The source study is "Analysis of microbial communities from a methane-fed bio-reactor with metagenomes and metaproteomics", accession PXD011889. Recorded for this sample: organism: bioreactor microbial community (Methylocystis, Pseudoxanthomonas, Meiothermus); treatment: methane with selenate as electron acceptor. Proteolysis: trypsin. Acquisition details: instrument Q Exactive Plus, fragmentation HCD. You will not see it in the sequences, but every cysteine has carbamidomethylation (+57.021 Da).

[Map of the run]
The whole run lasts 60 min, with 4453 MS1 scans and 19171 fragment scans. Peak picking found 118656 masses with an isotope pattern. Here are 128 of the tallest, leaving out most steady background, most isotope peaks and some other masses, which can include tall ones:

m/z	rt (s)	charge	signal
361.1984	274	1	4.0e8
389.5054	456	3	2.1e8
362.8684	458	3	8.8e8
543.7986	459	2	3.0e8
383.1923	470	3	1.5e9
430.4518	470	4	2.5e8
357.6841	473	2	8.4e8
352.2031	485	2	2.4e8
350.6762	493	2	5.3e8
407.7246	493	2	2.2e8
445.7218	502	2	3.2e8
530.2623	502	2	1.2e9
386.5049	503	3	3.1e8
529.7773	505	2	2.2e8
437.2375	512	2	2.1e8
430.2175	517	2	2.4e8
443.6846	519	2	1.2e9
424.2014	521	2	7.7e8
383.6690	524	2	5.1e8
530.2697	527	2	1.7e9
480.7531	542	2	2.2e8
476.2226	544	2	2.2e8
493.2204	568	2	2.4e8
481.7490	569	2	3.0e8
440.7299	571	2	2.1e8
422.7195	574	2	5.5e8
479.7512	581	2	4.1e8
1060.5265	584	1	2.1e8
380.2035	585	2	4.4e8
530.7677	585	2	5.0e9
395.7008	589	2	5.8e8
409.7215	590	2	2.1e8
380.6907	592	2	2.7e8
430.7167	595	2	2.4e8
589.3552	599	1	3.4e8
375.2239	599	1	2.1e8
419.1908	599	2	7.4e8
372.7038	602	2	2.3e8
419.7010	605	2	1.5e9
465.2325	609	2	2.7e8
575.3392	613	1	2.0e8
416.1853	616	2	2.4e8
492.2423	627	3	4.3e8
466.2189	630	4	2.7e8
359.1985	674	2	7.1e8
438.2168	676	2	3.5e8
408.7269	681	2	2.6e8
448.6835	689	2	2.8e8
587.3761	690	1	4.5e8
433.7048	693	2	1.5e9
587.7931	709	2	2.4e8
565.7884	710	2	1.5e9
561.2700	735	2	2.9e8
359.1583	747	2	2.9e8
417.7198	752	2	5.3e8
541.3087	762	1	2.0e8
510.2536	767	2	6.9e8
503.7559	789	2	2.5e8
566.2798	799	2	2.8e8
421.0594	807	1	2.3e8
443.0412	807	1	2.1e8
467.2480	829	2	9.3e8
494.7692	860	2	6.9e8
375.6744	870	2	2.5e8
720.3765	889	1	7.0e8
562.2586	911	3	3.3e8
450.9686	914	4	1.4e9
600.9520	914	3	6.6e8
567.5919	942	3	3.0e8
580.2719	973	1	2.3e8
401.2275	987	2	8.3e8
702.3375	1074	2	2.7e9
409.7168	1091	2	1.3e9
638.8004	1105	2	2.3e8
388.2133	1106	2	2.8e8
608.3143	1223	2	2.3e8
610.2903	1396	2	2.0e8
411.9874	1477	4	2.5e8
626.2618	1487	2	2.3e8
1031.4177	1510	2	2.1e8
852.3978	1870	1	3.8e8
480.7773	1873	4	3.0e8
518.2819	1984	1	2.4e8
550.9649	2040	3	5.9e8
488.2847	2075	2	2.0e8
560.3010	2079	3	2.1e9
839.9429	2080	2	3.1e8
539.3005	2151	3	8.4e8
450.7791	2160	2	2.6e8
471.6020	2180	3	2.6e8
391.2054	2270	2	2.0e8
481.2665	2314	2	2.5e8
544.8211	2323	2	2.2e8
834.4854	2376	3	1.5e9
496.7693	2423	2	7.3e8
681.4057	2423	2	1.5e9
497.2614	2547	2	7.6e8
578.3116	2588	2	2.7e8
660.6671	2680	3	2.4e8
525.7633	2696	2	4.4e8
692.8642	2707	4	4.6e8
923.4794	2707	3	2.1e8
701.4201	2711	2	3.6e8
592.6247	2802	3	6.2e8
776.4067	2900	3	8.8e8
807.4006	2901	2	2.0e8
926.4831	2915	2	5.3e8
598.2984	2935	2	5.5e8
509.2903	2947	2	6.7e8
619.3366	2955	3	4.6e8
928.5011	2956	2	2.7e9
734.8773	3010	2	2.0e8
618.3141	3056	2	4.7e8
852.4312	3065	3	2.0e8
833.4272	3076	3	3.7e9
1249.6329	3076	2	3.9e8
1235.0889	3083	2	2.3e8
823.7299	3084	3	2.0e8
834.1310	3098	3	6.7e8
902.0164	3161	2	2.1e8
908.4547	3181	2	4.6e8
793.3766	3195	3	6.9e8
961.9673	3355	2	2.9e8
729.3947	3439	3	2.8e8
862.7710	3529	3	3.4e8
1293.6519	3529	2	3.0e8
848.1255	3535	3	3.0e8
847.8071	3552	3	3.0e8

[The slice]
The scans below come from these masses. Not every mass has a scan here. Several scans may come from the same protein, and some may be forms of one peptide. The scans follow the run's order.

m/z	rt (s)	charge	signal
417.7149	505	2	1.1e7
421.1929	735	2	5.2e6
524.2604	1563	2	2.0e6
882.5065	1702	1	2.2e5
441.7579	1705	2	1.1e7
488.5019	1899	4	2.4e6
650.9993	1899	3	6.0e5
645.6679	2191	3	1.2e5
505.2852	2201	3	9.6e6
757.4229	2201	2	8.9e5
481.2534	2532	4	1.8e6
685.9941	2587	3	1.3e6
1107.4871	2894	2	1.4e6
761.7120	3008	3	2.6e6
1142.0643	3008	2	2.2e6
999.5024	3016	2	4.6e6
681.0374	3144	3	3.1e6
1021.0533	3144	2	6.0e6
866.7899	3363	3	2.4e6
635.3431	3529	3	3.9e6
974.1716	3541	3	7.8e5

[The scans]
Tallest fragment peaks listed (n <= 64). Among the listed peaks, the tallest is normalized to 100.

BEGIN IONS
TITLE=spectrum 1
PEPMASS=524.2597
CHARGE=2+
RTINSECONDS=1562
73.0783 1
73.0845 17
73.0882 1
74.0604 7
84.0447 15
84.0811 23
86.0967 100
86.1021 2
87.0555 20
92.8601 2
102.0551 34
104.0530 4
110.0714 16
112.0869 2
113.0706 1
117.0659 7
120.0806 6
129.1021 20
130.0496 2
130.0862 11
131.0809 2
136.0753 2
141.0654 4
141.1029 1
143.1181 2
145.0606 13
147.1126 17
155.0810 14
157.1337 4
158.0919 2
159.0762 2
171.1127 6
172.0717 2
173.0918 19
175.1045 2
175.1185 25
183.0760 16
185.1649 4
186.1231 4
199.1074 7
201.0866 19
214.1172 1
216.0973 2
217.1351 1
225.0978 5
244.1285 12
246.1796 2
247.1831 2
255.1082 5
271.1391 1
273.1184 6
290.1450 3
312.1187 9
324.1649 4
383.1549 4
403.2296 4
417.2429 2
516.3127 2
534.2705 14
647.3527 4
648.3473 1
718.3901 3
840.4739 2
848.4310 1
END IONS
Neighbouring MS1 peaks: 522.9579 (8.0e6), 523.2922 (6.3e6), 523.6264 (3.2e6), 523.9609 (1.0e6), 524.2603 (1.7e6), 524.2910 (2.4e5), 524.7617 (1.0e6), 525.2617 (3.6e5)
Interpretation: EAEAIMLDR, confident, 99%
Protein: Amidohydrolase family protein (F7D13_00175, A0ABX6EC44, Methylocystis rosea)
Matched peaks:
  84.0447 Imm-E-18
  86.0967 Imm-L/I
  102.0551 a1
  104.0530 Imm-M
  112.0869 Imm-R-17
  158.0919 y1-17
  173.0918 a2
  175.1185 y1
  183.0760 b2-18
  201.0866 b2
  273.1184 y2-17
  290.1450 y2
  312.1187 b3-18
  383.1549 b4-18
  403.2296 y3
  534.2705 y4
  647.3527 y5
  718.3901 y6

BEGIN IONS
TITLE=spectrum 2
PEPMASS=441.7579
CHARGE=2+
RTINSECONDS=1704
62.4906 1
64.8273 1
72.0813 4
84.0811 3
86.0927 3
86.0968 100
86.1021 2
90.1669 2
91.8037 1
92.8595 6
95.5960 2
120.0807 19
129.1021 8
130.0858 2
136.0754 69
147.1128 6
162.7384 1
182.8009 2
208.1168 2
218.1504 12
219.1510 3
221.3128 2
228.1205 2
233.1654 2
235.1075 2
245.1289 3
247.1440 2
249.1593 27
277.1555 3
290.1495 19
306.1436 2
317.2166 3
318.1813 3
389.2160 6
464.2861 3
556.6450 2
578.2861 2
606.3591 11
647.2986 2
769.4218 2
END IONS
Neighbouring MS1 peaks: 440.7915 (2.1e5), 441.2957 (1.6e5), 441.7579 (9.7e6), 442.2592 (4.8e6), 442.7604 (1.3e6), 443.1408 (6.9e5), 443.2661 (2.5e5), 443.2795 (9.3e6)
Interpretation: LYAAFVAK, confident, 99%
Protein: Succinate--CoA ligase [ADP-forming] subunit beta (sucC_1, A0A9W6GSV9, Methylocystis echinoides)
Matched peaks:
  72.0813 Imm-V
  84.0811 Imm-K-17
  86.0968 Imm-L/I
  120.0807 Imm-F
  129.1021 y1-18
  130.0858 y1-17
  136.0754 Imm-Y
  147.1128 y1
  218.1504 y2
  219.1510 internal FV-28
  235.1075 internal YA
  247.1440 internal FV
  249.1593 a2
  277.1555 b2
  290.1495 internal AAF
  306.1436 internal YAA
  317.2166 y3
  318.1813 internal AFV
  389.2160 internal AAFV
  464.2861 y4
  606.3591 y6
  769.4218 y7

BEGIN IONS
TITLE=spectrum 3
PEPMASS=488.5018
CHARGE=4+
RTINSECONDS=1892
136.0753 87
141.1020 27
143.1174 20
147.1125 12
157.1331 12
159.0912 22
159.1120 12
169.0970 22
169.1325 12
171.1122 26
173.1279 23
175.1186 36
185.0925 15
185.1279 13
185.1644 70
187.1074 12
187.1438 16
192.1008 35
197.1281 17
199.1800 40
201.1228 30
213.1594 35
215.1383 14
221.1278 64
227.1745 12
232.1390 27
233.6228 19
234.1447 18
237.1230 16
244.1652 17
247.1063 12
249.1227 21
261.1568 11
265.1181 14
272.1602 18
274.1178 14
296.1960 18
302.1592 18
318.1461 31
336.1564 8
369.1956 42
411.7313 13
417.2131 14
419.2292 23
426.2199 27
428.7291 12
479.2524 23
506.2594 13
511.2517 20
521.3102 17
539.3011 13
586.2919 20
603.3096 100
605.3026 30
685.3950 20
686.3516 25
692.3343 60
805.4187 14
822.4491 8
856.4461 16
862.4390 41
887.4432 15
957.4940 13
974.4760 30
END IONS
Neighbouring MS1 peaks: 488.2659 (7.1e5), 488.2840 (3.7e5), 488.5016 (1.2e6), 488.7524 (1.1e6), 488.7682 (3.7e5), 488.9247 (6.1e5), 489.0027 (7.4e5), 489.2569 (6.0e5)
Interpretation: IVTFSVDPATGLM(+15.99)PHHGR, fairly confident, 90%
Protein: Succinate--CoA ligase [ADP-forming] subunit beta (sucC_1, A0A9W6GSV9, Methylocystis echinoides)
Matched peaks:
  175.1186 y1
  185.1644 a2
  213.1594 b2
  232.1390 y2
  272.1602 internal TGL
  296.1960 b3-18
  302.1592 y5^2
  318.1461 internal GLM(+15.99)
  336.1564 internal TFS
  369.1956 y3
  479.2524 y9-64^2
  506.2594 y4
  511.2517 y9^2
  603.3096 y5
  686.3516 y6-64
  856.4461 y8-64
  957.4940 y9-64

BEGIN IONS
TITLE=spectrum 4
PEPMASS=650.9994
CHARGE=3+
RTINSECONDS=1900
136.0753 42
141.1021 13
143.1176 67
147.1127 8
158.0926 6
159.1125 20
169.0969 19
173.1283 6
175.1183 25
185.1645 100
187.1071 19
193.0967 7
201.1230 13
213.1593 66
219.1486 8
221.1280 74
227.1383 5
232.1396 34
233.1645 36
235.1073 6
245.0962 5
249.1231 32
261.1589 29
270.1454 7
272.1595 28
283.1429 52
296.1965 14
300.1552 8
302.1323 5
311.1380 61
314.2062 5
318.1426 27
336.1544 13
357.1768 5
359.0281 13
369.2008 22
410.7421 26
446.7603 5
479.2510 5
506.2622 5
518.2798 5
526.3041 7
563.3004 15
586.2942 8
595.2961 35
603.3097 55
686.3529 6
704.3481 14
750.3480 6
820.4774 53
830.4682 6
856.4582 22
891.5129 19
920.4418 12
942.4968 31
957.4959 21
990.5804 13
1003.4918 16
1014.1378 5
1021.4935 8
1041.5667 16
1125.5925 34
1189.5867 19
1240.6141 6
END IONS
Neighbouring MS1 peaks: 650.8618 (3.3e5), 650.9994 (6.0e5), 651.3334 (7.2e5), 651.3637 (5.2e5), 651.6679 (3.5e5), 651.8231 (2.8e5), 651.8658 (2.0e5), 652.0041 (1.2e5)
The same neutral mass as scan 3, at another charge and at about the same time. Recurring here: that scan's b2, y1, y2, y3, y4 and y5.
Interpretation: IVTFSVDPATGLM(+15.99)PHHGR, confident, 99%
Protein: Succinate--CoA ligase [ADP-forming] subunit beta (sucC_1, A0A9W6GSV9, Methylocystis echinoides)
Matched peaks:
  158.0926 y1-17
  175.1183 y1
  185.1645 a2
  213.1593 b2
  232.1396 y2
  270.1454 internal PAT
  272.1595 internal TGL
  296.1965 b3-18
  302.1323 internal SVD
  314.2062 b3
  318.1426 internal TFS-18
  336.1544 internal TFS
  369.2008 y3
  506.2622 y4
  563.3004 y11-64^2
  595.2961 y11^2
  603.3097 y5
  750.3480 y6
  920.4418 y8
  957.4959 y9-64
  1003.4918 y9-18
  1021.4935 y9
  1125.5925 y11-64
  1189.5867 y11
  1240.6141 y12-64

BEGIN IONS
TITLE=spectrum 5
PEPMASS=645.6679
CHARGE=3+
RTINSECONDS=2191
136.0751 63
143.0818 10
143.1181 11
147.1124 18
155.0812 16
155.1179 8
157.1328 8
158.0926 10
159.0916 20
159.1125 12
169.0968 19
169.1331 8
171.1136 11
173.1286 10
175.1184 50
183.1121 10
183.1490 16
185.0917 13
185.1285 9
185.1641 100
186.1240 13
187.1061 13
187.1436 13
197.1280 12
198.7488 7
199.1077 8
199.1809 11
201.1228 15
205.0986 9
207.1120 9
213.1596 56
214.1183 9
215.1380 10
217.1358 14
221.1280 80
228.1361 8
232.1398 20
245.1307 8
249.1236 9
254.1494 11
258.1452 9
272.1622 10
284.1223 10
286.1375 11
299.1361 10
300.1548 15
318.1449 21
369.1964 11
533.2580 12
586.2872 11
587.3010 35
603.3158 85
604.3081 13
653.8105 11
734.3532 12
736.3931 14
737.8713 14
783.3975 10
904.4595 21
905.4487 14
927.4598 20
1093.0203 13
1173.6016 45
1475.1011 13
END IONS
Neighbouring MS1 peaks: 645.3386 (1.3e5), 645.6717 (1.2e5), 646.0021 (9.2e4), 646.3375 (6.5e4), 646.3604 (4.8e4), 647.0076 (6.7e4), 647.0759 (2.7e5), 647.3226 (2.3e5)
Relative to scan 4, this peptide measures about 15.99 Da lighter. Shared peaks include that scan's b2, y1, y2, y3 and y5. Shifted by that mass, divided by the ion's charge: scan 4's y6 to 734.3532, y8 to 904.4595, y11 to 1173.6016, y11^2 to 587.3010.
Interpretation: IVTFSVDPATGLMPHHGR, confident, 99%
Protein: Succinate--CoA ligase [ADP-forming] subunit beta (sucC_1, A0A9W6GSV9, Methylocystis echinoides)
Matched peaks:
  158.0926 y1-17
  175.1184 y1
  185.1641 a2
  213.1596 b2
  232.1398 y2
  254.1494 internal TGL-18
  272.1622 internal TGL
  284.1223 internal DPA
  369.1964 y3
  586.2872 y5-17
  587.3010 y11^2
  603.3158 y5
  734.3532 y6
  737.8713 y14^2
  904.4595 y8
  1173.6016 y11

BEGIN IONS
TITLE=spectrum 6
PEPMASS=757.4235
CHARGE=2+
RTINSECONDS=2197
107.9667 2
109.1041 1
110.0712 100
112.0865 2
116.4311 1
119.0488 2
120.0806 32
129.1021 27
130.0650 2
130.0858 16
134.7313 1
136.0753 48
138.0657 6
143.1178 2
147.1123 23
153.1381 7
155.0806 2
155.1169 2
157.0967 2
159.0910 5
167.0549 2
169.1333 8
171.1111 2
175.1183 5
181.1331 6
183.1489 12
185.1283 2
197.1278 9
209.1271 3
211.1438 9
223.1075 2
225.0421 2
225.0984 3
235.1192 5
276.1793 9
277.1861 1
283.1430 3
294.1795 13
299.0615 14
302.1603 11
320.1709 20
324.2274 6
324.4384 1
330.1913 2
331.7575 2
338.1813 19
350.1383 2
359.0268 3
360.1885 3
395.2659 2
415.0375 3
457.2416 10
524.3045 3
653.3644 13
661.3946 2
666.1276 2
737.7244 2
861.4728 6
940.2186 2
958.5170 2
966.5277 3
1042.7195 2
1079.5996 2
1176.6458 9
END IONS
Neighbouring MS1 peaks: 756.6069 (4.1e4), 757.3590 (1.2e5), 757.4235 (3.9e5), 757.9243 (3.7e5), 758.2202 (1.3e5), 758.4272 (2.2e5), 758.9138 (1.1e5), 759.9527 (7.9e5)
Interpretation: LSHPLLAEPVYFK, confident, 99%
Protein: Carbohydrate porin (EHO51_05300, A0A3G8M2K4, Methylocystis rosea)
Matched peaks:
  110.0712 Imm-H
  120.0806 Imm-F
  129.1021 y1-18
  130.0858 y1-17
  136.0753 Imm-Y
  147.1123 y1
  169.1333 internal PV-28
  183.1489 internal PL-28
  185.1283 internal LA
  197.1278 internal PV
  211.1438 internal PL
  225.0984 internal SH
  235.1192 internal HP
  294.1795 y2
  320.1709 b3-18
  324.2274 internal PLL
  338.1813 b3
  360.1885 internal PVY
  395.2659 internal PLLA
  457.2416 y3
  524.3045 internal PLLAE
  653.3644 y5
  661.3946 b6
  861.4728 b8
  958.5170 b9
  966.5277 y8
  1079.5996 y9
  1176.6458 y10

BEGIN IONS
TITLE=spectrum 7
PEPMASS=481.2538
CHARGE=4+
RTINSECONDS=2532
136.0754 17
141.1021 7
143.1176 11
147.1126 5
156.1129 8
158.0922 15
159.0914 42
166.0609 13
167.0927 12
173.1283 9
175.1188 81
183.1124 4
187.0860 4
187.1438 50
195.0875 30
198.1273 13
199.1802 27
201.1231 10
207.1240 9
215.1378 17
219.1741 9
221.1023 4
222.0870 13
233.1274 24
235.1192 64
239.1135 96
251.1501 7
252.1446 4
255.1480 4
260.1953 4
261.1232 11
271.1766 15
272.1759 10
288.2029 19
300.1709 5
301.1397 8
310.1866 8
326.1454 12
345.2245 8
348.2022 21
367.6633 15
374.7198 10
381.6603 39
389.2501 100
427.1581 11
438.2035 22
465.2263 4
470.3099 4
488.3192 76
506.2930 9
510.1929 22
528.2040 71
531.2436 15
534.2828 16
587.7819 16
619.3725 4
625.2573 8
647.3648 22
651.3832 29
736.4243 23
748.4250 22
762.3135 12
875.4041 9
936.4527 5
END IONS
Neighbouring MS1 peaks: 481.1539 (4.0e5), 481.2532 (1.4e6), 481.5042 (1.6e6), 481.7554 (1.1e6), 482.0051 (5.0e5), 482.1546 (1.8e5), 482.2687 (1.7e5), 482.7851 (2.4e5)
Interpretation: THSSDPHLWLPYVTIR, confident, 99%
Protein: Glycosyl transferase family 36 (LMG27198_26260, A0A9W6GVG6, Methylocystis echinoides)
Matched peaks:
  136.0754 Imm-Y
  158.0922 y1-17
  159.0914 Imm-W
  173.1283 internal VT-28
  175.1188 y1
  183.1124 internal VT-18
  187.1438 internal TI-28
  201.1231 internal VT
  207.1240 internal PH-28
  215.1378 internal TI
  221.1023 b2-18
  233.1274 internal PY-28
  235.1192 internal PH
  239.1135 b2
  251.1501 internal HL
  261.1232 internal PY
  271.1766 y2-17
  272.1759 internal LW-28
  288.2029 y2
  300.1709 internal LW
  326.1454 b3
  348.2022 internal PHL
  374.7198 y6^2
  381.6603 b7^2
  389.2501 y3
  427.1581 internal HSSD
  438.2035 b8^2
  470.3099 y4-18
  488.3192 y4
  510.1929 b5-18
  528.2040 b5
  531.2436 b9^2
  534.2828 internal PHLW
  587.7819 b10^2
  625.2573 b6
  647.3648 internal PHLWL
  651.3832 y5
  762.3135 b7
  875.4041 b8

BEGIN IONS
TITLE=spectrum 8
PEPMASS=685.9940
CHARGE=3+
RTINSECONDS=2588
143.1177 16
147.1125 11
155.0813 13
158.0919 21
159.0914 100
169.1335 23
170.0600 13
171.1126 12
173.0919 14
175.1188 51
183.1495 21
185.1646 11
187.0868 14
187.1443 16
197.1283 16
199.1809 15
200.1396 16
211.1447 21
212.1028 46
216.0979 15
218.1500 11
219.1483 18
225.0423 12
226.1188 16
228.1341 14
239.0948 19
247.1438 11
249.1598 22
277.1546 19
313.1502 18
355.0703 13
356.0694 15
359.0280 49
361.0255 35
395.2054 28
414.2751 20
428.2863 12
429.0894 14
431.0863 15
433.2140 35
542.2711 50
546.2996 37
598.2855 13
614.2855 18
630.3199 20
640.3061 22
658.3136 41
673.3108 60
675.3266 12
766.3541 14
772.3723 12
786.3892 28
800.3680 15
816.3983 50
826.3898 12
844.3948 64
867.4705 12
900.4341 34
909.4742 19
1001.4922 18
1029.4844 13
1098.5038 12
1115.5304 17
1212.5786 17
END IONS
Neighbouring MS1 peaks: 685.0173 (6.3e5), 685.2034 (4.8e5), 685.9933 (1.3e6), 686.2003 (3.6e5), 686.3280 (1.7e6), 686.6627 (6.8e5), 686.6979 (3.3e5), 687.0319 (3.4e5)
Interpretation: VDRDATWPNTNLMFGYR, confident, 99%
Protein: TolC family protein (EHO51_18570, A0A3G8MDD3, Methylocystis rosea)
Matched peaks:
  158.0919 y1-17
  159.0914 Imm-W
  175.1188 y1
  313.1502 internal PNT
  395.2054 y3
  542.2711 y4
  598.2855 y10-17^2
  630.3199 a6
  640.3061 b6-18
  658.3136 b6
  673.3108 y5
  786.3892 y6
  816.3983 a7
  826.3898 b7-18
  844.3948 b7
  900.4341 y7
  1001.4922 y8
  1098.5038 y9-17
  1115.5304 y9
  1212.5786 y10

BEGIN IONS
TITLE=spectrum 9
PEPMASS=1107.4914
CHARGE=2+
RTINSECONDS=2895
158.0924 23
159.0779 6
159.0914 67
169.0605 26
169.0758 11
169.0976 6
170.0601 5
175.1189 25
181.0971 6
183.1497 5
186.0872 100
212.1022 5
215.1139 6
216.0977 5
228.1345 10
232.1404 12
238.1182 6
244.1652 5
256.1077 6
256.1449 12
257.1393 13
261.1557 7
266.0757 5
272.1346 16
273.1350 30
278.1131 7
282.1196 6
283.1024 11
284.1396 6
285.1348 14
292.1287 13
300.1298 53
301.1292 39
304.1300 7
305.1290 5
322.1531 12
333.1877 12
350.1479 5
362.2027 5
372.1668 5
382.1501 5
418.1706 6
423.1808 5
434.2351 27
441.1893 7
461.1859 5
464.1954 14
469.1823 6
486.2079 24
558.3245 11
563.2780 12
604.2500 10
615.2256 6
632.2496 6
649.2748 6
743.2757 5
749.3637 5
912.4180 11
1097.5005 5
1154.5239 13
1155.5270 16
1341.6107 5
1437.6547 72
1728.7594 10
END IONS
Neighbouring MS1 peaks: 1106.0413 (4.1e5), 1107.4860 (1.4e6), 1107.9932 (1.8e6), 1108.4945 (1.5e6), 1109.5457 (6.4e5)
Interpretation: NANWYQPWGGGAYWETTGR, confident, 99%
Protein: Carbohydrate porin (EHO51_05300, A0A3G8M2K4, Methylocystis rosea)
Matched peaks:
  158.0924 a2
  159.0779 internal TG
  159.0914 Imm-W
  169.0605 b2-17
  175.1189 y1
  186.0872 b2
  215.1139 y2-17
  232.1404 y2
  256.1449 internal PW-28
  272.1346 a3
  273.1350 internal NW-28
  282.1196 b3-18
  283.1024 b3-17
  284.1396 internal PW
  292.1287 internal YQ
  300.1298 b3
  301.1292 internal NW
  322.1531 internal WY-28
  333.1877 y3
  350.1479 internal WY
  372.1668 internal ANW
  434.2351 y4
  464.1954 internal NWY
  469.1823 b4-17
  486.2079 b4
  563.2780 y5
  632.2496 b5-17
  649.2748 b5
  749.3637 y6
  912.4180 y7
  1097.5005 y10
  1154.5239 y11
  1155.5270 y11 isotope
  1437.6547 y13

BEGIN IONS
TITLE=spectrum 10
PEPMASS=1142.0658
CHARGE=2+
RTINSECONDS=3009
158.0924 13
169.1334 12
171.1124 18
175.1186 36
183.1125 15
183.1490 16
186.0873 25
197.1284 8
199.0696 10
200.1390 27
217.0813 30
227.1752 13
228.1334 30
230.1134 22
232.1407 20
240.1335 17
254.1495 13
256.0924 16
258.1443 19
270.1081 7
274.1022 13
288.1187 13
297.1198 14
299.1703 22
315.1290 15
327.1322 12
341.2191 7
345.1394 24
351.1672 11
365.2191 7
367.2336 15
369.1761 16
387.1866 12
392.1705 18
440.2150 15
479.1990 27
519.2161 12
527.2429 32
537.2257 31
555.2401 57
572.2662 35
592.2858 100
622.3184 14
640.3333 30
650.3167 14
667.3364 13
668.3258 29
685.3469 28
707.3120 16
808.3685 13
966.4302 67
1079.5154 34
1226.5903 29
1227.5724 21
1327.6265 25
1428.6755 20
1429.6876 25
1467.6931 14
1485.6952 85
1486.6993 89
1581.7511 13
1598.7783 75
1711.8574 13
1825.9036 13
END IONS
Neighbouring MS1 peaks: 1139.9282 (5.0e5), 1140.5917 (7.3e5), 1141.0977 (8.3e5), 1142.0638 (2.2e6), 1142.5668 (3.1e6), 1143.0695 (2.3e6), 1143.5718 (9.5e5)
Interpretation: LGSEANVLGTNFLGTTDLSCGR at M+1, tentative, 50%; or LGSEANLVGTNFLGTTDLSCGR at M+1, tentative, 40%
Protein: Carbohydrate porin (EHO51_05300, A0A3G8M2K4, Methylocystis rosea), if the peptide is right
Matched peaks for the first candidate:
  158.0924 y1-17
  171.1124 b2
  175.1186 y1
  232.1407 y2
  240.1335 b3-18
  256.0924 internal GSE-18
  258.1443 b3
  270.1081 internal SEA-18
  274.1022 internal GSE
  288.1187 internal SEA
  297.1198 internal EAN-18
  315.1290 internal EAN
  345.1394 internal GSEA
  369.1761 b4-18
  387.1866 b4
  392.1705 y3
  440.2150 b5-18
  479.1990 y4
  555.2401 b6-17
  572.2662 b6
  592.2858 y5
  707.3120 y6
  966.4302 y9
  1079.5154 y10
  1226.5903 y11

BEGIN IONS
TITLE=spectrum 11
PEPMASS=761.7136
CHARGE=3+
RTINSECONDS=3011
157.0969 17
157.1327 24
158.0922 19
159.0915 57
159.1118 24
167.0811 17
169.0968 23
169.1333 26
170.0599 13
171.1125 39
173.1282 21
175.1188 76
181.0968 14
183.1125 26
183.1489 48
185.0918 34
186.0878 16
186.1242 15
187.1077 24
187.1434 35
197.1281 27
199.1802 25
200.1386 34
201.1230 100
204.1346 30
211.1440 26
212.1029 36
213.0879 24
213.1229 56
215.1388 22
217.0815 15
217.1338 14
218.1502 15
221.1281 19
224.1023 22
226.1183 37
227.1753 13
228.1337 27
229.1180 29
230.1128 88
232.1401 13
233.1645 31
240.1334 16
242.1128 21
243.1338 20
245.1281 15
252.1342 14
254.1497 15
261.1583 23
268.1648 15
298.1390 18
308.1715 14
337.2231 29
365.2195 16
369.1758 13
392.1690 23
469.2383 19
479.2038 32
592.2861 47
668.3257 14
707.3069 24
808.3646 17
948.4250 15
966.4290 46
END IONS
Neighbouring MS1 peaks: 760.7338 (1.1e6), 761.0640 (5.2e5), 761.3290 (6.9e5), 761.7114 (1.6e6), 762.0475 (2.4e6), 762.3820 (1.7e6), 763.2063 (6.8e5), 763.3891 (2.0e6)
Interpretation: LGSEANVLGTNFLGTTDLSCGR at M+1, fairly confident, 85%; or other, doubtful, 15%
Protein: Carbohydrate porin (EHO51_05300, A0A3G8M2K4, Methylocystis rosea)
Matched peaks:
  158.0922 y1-17
  171.1125 b2
  175.1188 y1
  232.1401 y2
  240.1334 b3-18
  369.1758 b4-18
  392.1690 y3
  479.2038 y4
  592.2861 y5
  707.3069 y6
  808.3646 y7
  948.4250 y9-18
  966.4290 y9

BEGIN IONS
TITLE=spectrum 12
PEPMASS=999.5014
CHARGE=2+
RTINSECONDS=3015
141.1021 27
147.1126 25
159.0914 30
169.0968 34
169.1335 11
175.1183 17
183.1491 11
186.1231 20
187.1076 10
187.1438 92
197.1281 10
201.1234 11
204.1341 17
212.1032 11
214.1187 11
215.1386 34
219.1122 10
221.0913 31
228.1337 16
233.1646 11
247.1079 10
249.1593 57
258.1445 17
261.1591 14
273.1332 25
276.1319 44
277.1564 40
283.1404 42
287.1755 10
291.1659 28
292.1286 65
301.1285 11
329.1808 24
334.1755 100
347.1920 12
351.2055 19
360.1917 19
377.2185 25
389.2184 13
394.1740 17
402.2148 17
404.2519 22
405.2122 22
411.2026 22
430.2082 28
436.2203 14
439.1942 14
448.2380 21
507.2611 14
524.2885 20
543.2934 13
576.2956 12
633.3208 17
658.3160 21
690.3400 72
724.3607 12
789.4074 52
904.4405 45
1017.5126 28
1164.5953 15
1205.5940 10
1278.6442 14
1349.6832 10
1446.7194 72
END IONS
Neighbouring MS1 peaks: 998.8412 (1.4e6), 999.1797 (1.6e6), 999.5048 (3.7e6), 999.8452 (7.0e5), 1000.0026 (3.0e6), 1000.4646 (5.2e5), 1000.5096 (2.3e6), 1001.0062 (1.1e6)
Interpretation: LYGAFPANFLDVGGGATAEK, confident, 99%
Protein: Succinate--CoA ligase [ADP-forming] subunit beta (sucC_1, A0A9W6GSV9, Methylocystis echinoides)
Matched peaks:
  141.1021 internal PA-28
  147.1126 y1
  169.0968 internal PA
  214.1187 internal VGG
  219.1122 internal AF
  221.0913 internal YG
  233.1646 internal FL-28
  249.1593 a2
  258.1445 y2-18
  261.1591 internal FL
  276.1319 internal GAF
  277.1564 b2
  283.1404 internal PAN
  292.1286 internal YGA
  329.1808 y3-18
  334.1755 b3
  347.1920 y3
  377.2185 a4
  405.2122 b4
  430.2082 internal FPAN
  439.1942 internal YGAF
  448.2380 y4
  543.2934 internal PANFL
  576.2956 y6
  633.3208 y7
  658.3160 internal PANFLD
  690.3400 y8
  789.4074 y9
  904.4405 y10
  1017.5126 y11
  1164.5953 y12
  1278.6442 y13
  1349.6832 y14
  1446.7194 y15

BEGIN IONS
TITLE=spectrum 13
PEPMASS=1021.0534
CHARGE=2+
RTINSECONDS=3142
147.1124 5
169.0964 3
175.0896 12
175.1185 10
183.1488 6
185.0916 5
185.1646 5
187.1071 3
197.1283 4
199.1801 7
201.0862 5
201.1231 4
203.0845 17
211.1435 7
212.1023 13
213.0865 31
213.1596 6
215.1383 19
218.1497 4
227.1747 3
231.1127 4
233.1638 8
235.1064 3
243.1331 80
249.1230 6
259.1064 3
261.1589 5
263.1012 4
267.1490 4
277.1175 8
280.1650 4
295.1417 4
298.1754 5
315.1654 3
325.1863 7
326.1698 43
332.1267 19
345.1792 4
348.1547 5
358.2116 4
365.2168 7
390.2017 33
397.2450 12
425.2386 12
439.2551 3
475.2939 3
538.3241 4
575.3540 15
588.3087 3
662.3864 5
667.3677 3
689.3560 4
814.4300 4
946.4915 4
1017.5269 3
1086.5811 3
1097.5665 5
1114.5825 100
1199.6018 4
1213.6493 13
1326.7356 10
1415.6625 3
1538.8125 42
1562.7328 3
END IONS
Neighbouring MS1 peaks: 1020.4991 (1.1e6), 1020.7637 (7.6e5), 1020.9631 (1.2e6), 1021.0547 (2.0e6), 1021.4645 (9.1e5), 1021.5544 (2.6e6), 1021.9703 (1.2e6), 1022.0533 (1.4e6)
Interpretation: LEFLPDLVPAGSITGNIER, confident, 99%
Protein: TolC family protein (EHO51_18570, A0A3G8MDD3, Methylocystis rosea)
Matched peaks:
  169.0964 internal PA
  175.1185 y1
  183.1488 internal LP-28
  185.0916 internal PD-28
  185.1646 internal LV-28
  197.1283 internal VP
  201.1231 internal SI
  211.1435 internal LP
  213.0865 internal PD
  213.1596 internal LV
  215.1383 a2
  233.1638 internal FL-28
  243.1331 b2
  249.1230 internal EF-28
  259.1064 internal EF-18
  261.1589 internal FL
  277.1175 internal EF
  325.1863 internal VPAG
  326.1698 internal LPD
  358.2116 internal FLP
  390.2017 b3
  425.2386 internal PDLV
  439.2551 internal LPDL
  588.3087 y5
  689.3560 y6
  946.4915 y9
  1017.5269 y10
  1114.5825 y11
  1213.6493 y12
  1326.7356 y13
  1538.8125 y15

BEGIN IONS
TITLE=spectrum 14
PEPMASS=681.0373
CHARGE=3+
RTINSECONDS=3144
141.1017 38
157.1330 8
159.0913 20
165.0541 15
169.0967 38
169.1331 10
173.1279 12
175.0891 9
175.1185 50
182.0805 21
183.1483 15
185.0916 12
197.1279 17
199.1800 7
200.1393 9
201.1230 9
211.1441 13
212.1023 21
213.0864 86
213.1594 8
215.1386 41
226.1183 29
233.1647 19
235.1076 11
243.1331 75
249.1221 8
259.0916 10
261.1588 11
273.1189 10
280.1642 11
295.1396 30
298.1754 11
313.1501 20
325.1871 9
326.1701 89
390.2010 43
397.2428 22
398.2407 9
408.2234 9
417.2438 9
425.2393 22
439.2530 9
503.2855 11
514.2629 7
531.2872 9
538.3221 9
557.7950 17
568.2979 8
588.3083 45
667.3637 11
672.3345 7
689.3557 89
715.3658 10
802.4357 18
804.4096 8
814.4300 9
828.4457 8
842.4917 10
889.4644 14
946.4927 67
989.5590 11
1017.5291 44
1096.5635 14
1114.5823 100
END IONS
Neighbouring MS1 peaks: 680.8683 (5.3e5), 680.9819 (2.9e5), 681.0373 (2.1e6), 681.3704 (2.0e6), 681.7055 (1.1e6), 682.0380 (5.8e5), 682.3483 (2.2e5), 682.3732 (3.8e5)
Same neutral mass as scan 13, in a different charge state and at about the same time. Shared peaks include that scan's b2, b3, y1, y5, y6, y9, y10 and y11.
Interpretation: LEFLPDLVPAGSITGNIER, confident, 99%
Protein: TolC family protein (EHO51_18570, A0A3G8MDD3, Methylocystis rosea)
Matched peaks:
  141.1017 internal PA-28
  169.0967 internal PA
  169.1331 internal VP-28
  173.1279 internal SI-28
  175.1185 y1
  183.1483 internal LP-28
  185.0916 internal PD-28
  197.1279 internal VP
  201.1230 internal SI
  211.1441 internal LP
  213.0864 internal PD
  213.1594 internal LV
  215.1386 a2
  226.1183 internal PAG
  233.1647 internal FL-28
  243.1331 b2
  261.1588 internal FL
  273.1189 internal TGN
  313.1501 internal PAGS
  325.1871 internal VPAG
  326.1701 internal LPD
  390.2010 b3
  417.2438 y3
  425.2393 internal PDLV
  439.2530 internal LPDL
  503.2855 b4
  514.2629 y4-17
  531.2872 y4
  557.7950 y11^2
  588.3083 y5
  672.3345 y6-17
  689.3557 y6
  715.3658 b6
  802.4357 y7
  828.4457 b7
  889.4644 y8
  946.4927 y9
  1017.5291 y10
  1096.5635 y11-18
  1114.5823 y11

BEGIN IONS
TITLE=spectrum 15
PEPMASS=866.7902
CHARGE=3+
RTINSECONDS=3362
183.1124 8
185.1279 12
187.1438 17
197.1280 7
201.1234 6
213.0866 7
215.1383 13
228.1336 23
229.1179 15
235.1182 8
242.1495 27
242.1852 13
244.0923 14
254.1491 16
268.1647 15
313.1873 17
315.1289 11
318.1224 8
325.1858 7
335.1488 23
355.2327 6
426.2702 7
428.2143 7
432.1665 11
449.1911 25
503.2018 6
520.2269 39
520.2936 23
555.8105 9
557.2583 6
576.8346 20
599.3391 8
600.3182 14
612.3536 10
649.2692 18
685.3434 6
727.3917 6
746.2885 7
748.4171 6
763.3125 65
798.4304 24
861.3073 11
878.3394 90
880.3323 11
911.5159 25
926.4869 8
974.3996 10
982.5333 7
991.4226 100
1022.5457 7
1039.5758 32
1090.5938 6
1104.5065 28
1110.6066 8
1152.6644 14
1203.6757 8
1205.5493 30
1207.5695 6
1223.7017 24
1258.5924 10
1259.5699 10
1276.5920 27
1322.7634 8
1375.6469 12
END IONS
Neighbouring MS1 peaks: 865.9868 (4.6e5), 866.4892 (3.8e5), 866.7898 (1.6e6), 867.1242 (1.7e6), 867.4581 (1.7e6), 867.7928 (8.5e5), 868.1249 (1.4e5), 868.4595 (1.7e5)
Interpretation: no peptide assigned

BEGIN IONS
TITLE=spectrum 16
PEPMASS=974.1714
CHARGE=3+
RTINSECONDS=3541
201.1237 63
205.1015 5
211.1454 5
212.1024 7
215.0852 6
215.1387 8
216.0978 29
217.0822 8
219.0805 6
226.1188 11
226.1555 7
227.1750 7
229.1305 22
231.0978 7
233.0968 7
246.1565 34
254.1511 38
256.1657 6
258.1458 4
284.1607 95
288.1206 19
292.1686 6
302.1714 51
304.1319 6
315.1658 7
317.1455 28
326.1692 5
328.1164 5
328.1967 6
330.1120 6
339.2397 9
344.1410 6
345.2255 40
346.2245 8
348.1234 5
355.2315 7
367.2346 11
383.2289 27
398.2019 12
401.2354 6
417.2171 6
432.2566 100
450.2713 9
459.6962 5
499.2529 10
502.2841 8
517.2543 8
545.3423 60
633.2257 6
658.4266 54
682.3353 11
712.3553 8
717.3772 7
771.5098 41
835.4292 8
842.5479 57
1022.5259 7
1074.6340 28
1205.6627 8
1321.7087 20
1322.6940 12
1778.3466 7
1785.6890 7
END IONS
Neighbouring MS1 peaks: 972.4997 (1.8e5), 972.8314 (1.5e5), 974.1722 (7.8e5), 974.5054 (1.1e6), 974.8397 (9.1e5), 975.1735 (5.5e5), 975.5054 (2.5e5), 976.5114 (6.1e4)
Interpretation: SITVTNTPGVLTEDTADMTMALILSVAR, confident, 99%
Protein: D-glycerate dehydrogenase (LMG27198_03100, A0A9W6GQQ7, Methylocystis echinoides)
Matched peaks:
  201.1237 b2
  205.1015 internal MT-28
  215.0852 internal MT-18
  215.1387 internal IT
  216.0978 internal TN
  217.0822 internal DT
  227.1750 internal LI
  229.1305 y2-17
  231.0978 internal TE
  233.0968 internal MT
  246.1565 y2
  254.1511 internal PGV
  258.1458 internal SVA
  284.1607 b3-18
  288.1206 internal DTA
  302.1714 b3
  304.1319 internal TMA
  315.1658 internal VTN
  317.1455 internal TNT
  328.1967 y3-17
  330.1120 internal DMT-18
  345.2255 y3
  348.1234 internal DMT
  367.2346 internal PGVL
  383.2289 b4-18
  401.2354 b4
  417.2171 internal TMAL
  432.2566 y4
  502.2841 b5
  545.3423 y5
  658.4266 y6
  717.3772 b7
  771.5098 y7
  842.5479 y8
  1074.6340 y10

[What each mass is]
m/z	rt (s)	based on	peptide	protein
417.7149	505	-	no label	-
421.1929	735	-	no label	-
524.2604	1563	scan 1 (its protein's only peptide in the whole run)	EAEAIMLDR	Amidohydrolase family protein (A0ABX6EC44) (rests on one peptide)
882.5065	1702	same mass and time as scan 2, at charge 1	LYAAFVAK	Succinate--CoA ligase [ADP-forming] subunit beta (A0A9W6GSV9)
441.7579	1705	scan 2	LYAAFVAK	Succinate--CoA ligase [ADP-forming] subunit beta (A0A9W6GSV9)
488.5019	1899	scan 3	IVTFSVDPATGLM(+15.99)PHHGR	Succinate--CoA ligase [ADP-forming] subunit beta (A0A9W6GSV9)
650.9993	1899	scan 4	IVTFSVDPATGLM(+15.99)PHHGR	Succinate--CoA ligase [ADP-forming] subunit beta (A0A9W6GSV9)
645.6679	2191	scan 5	IVTFSVDPATGLMPHHGR	Succinate--CoA ligase [ADP-forming] subunit beta (A0A9W6GSV9)
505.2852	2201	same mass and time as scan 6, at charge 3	LSHPLLAEPVYFK	Carbohydrate porin (A0A3G8M2K4)
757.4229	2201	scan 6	LSHPLLAEPVYFK	Carbohydrate porin (A0A3G8M2K4)
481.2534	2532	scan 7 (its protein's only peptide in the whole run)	THSSDPHLWLPYVTIR	Glycosyl transferase family 36 (A0A9W6GVG6) (rests on one peptide)
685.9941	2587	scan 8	VDRDATWPNTNLMFGYR	TolC family protein (A0A3G8MDD3)
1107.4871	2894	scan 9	NANWYQPWGGGAYWETTGR	Carbohydrate porin (A0A3G8M2K4)
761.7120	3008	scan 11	LGSEANVLGTNFLGTTDLSCGR at M+1	Carbohydrate porin (A0A3G8M2K4)
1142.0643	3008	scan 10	LGSEANVLGTNFLGTTDLSCGR at M+1 (uncertain)	Carbohydrate porin (A0A3G8M2K4), if the peptide is right
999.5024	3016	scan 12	LYGAFPANFLDVGGGATAEK	Succinate--CoA ligase [ADP-forming] subunit beta (A0A9W6GSV9)
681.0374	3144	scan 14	LEFLPDLVPAGSITGNIER	TolC family protein (A0A3G8MDD3)
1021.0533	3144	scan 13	LEFLPDLVPAGSITGNIER	TolC family protein (A0A3G8MDD3)
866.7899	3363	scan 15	no label	-
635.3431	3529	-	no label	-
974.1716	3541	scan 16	SITVTNTPGVLTEDTADMTMALILSVAR	D-glycerate dehydrogenase (A0A9W6GQQ7)

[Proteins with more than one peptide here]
- Scans 2, 3, 4, 5 and 12: 3 peptides of Succinate--CoA ligase [ADP-forming] subunit beta (sucC_1, A0A9W6GSV9, Methylocystis echinoides). These scans cover residues 154-171, 194-201 and 288-307 of its 396 residues.
- Scans 6, 9 and 11: 3 peptides of Carbohydrate porin (EHO51_05300, A0A3G8M2K4, Methylocystis rosea). These scans cover residues 216-228, 317-335 and 377-398 of its 656 residues. Scan 10 may belong here too.
- Scans 8, 13 and 14: 2 peptides of TolC family protein (EHO51_18570, A0A3G8MDD3, Methylocystis rosea). These scans cover residues 93-109 and 303-321 of its 467 residues.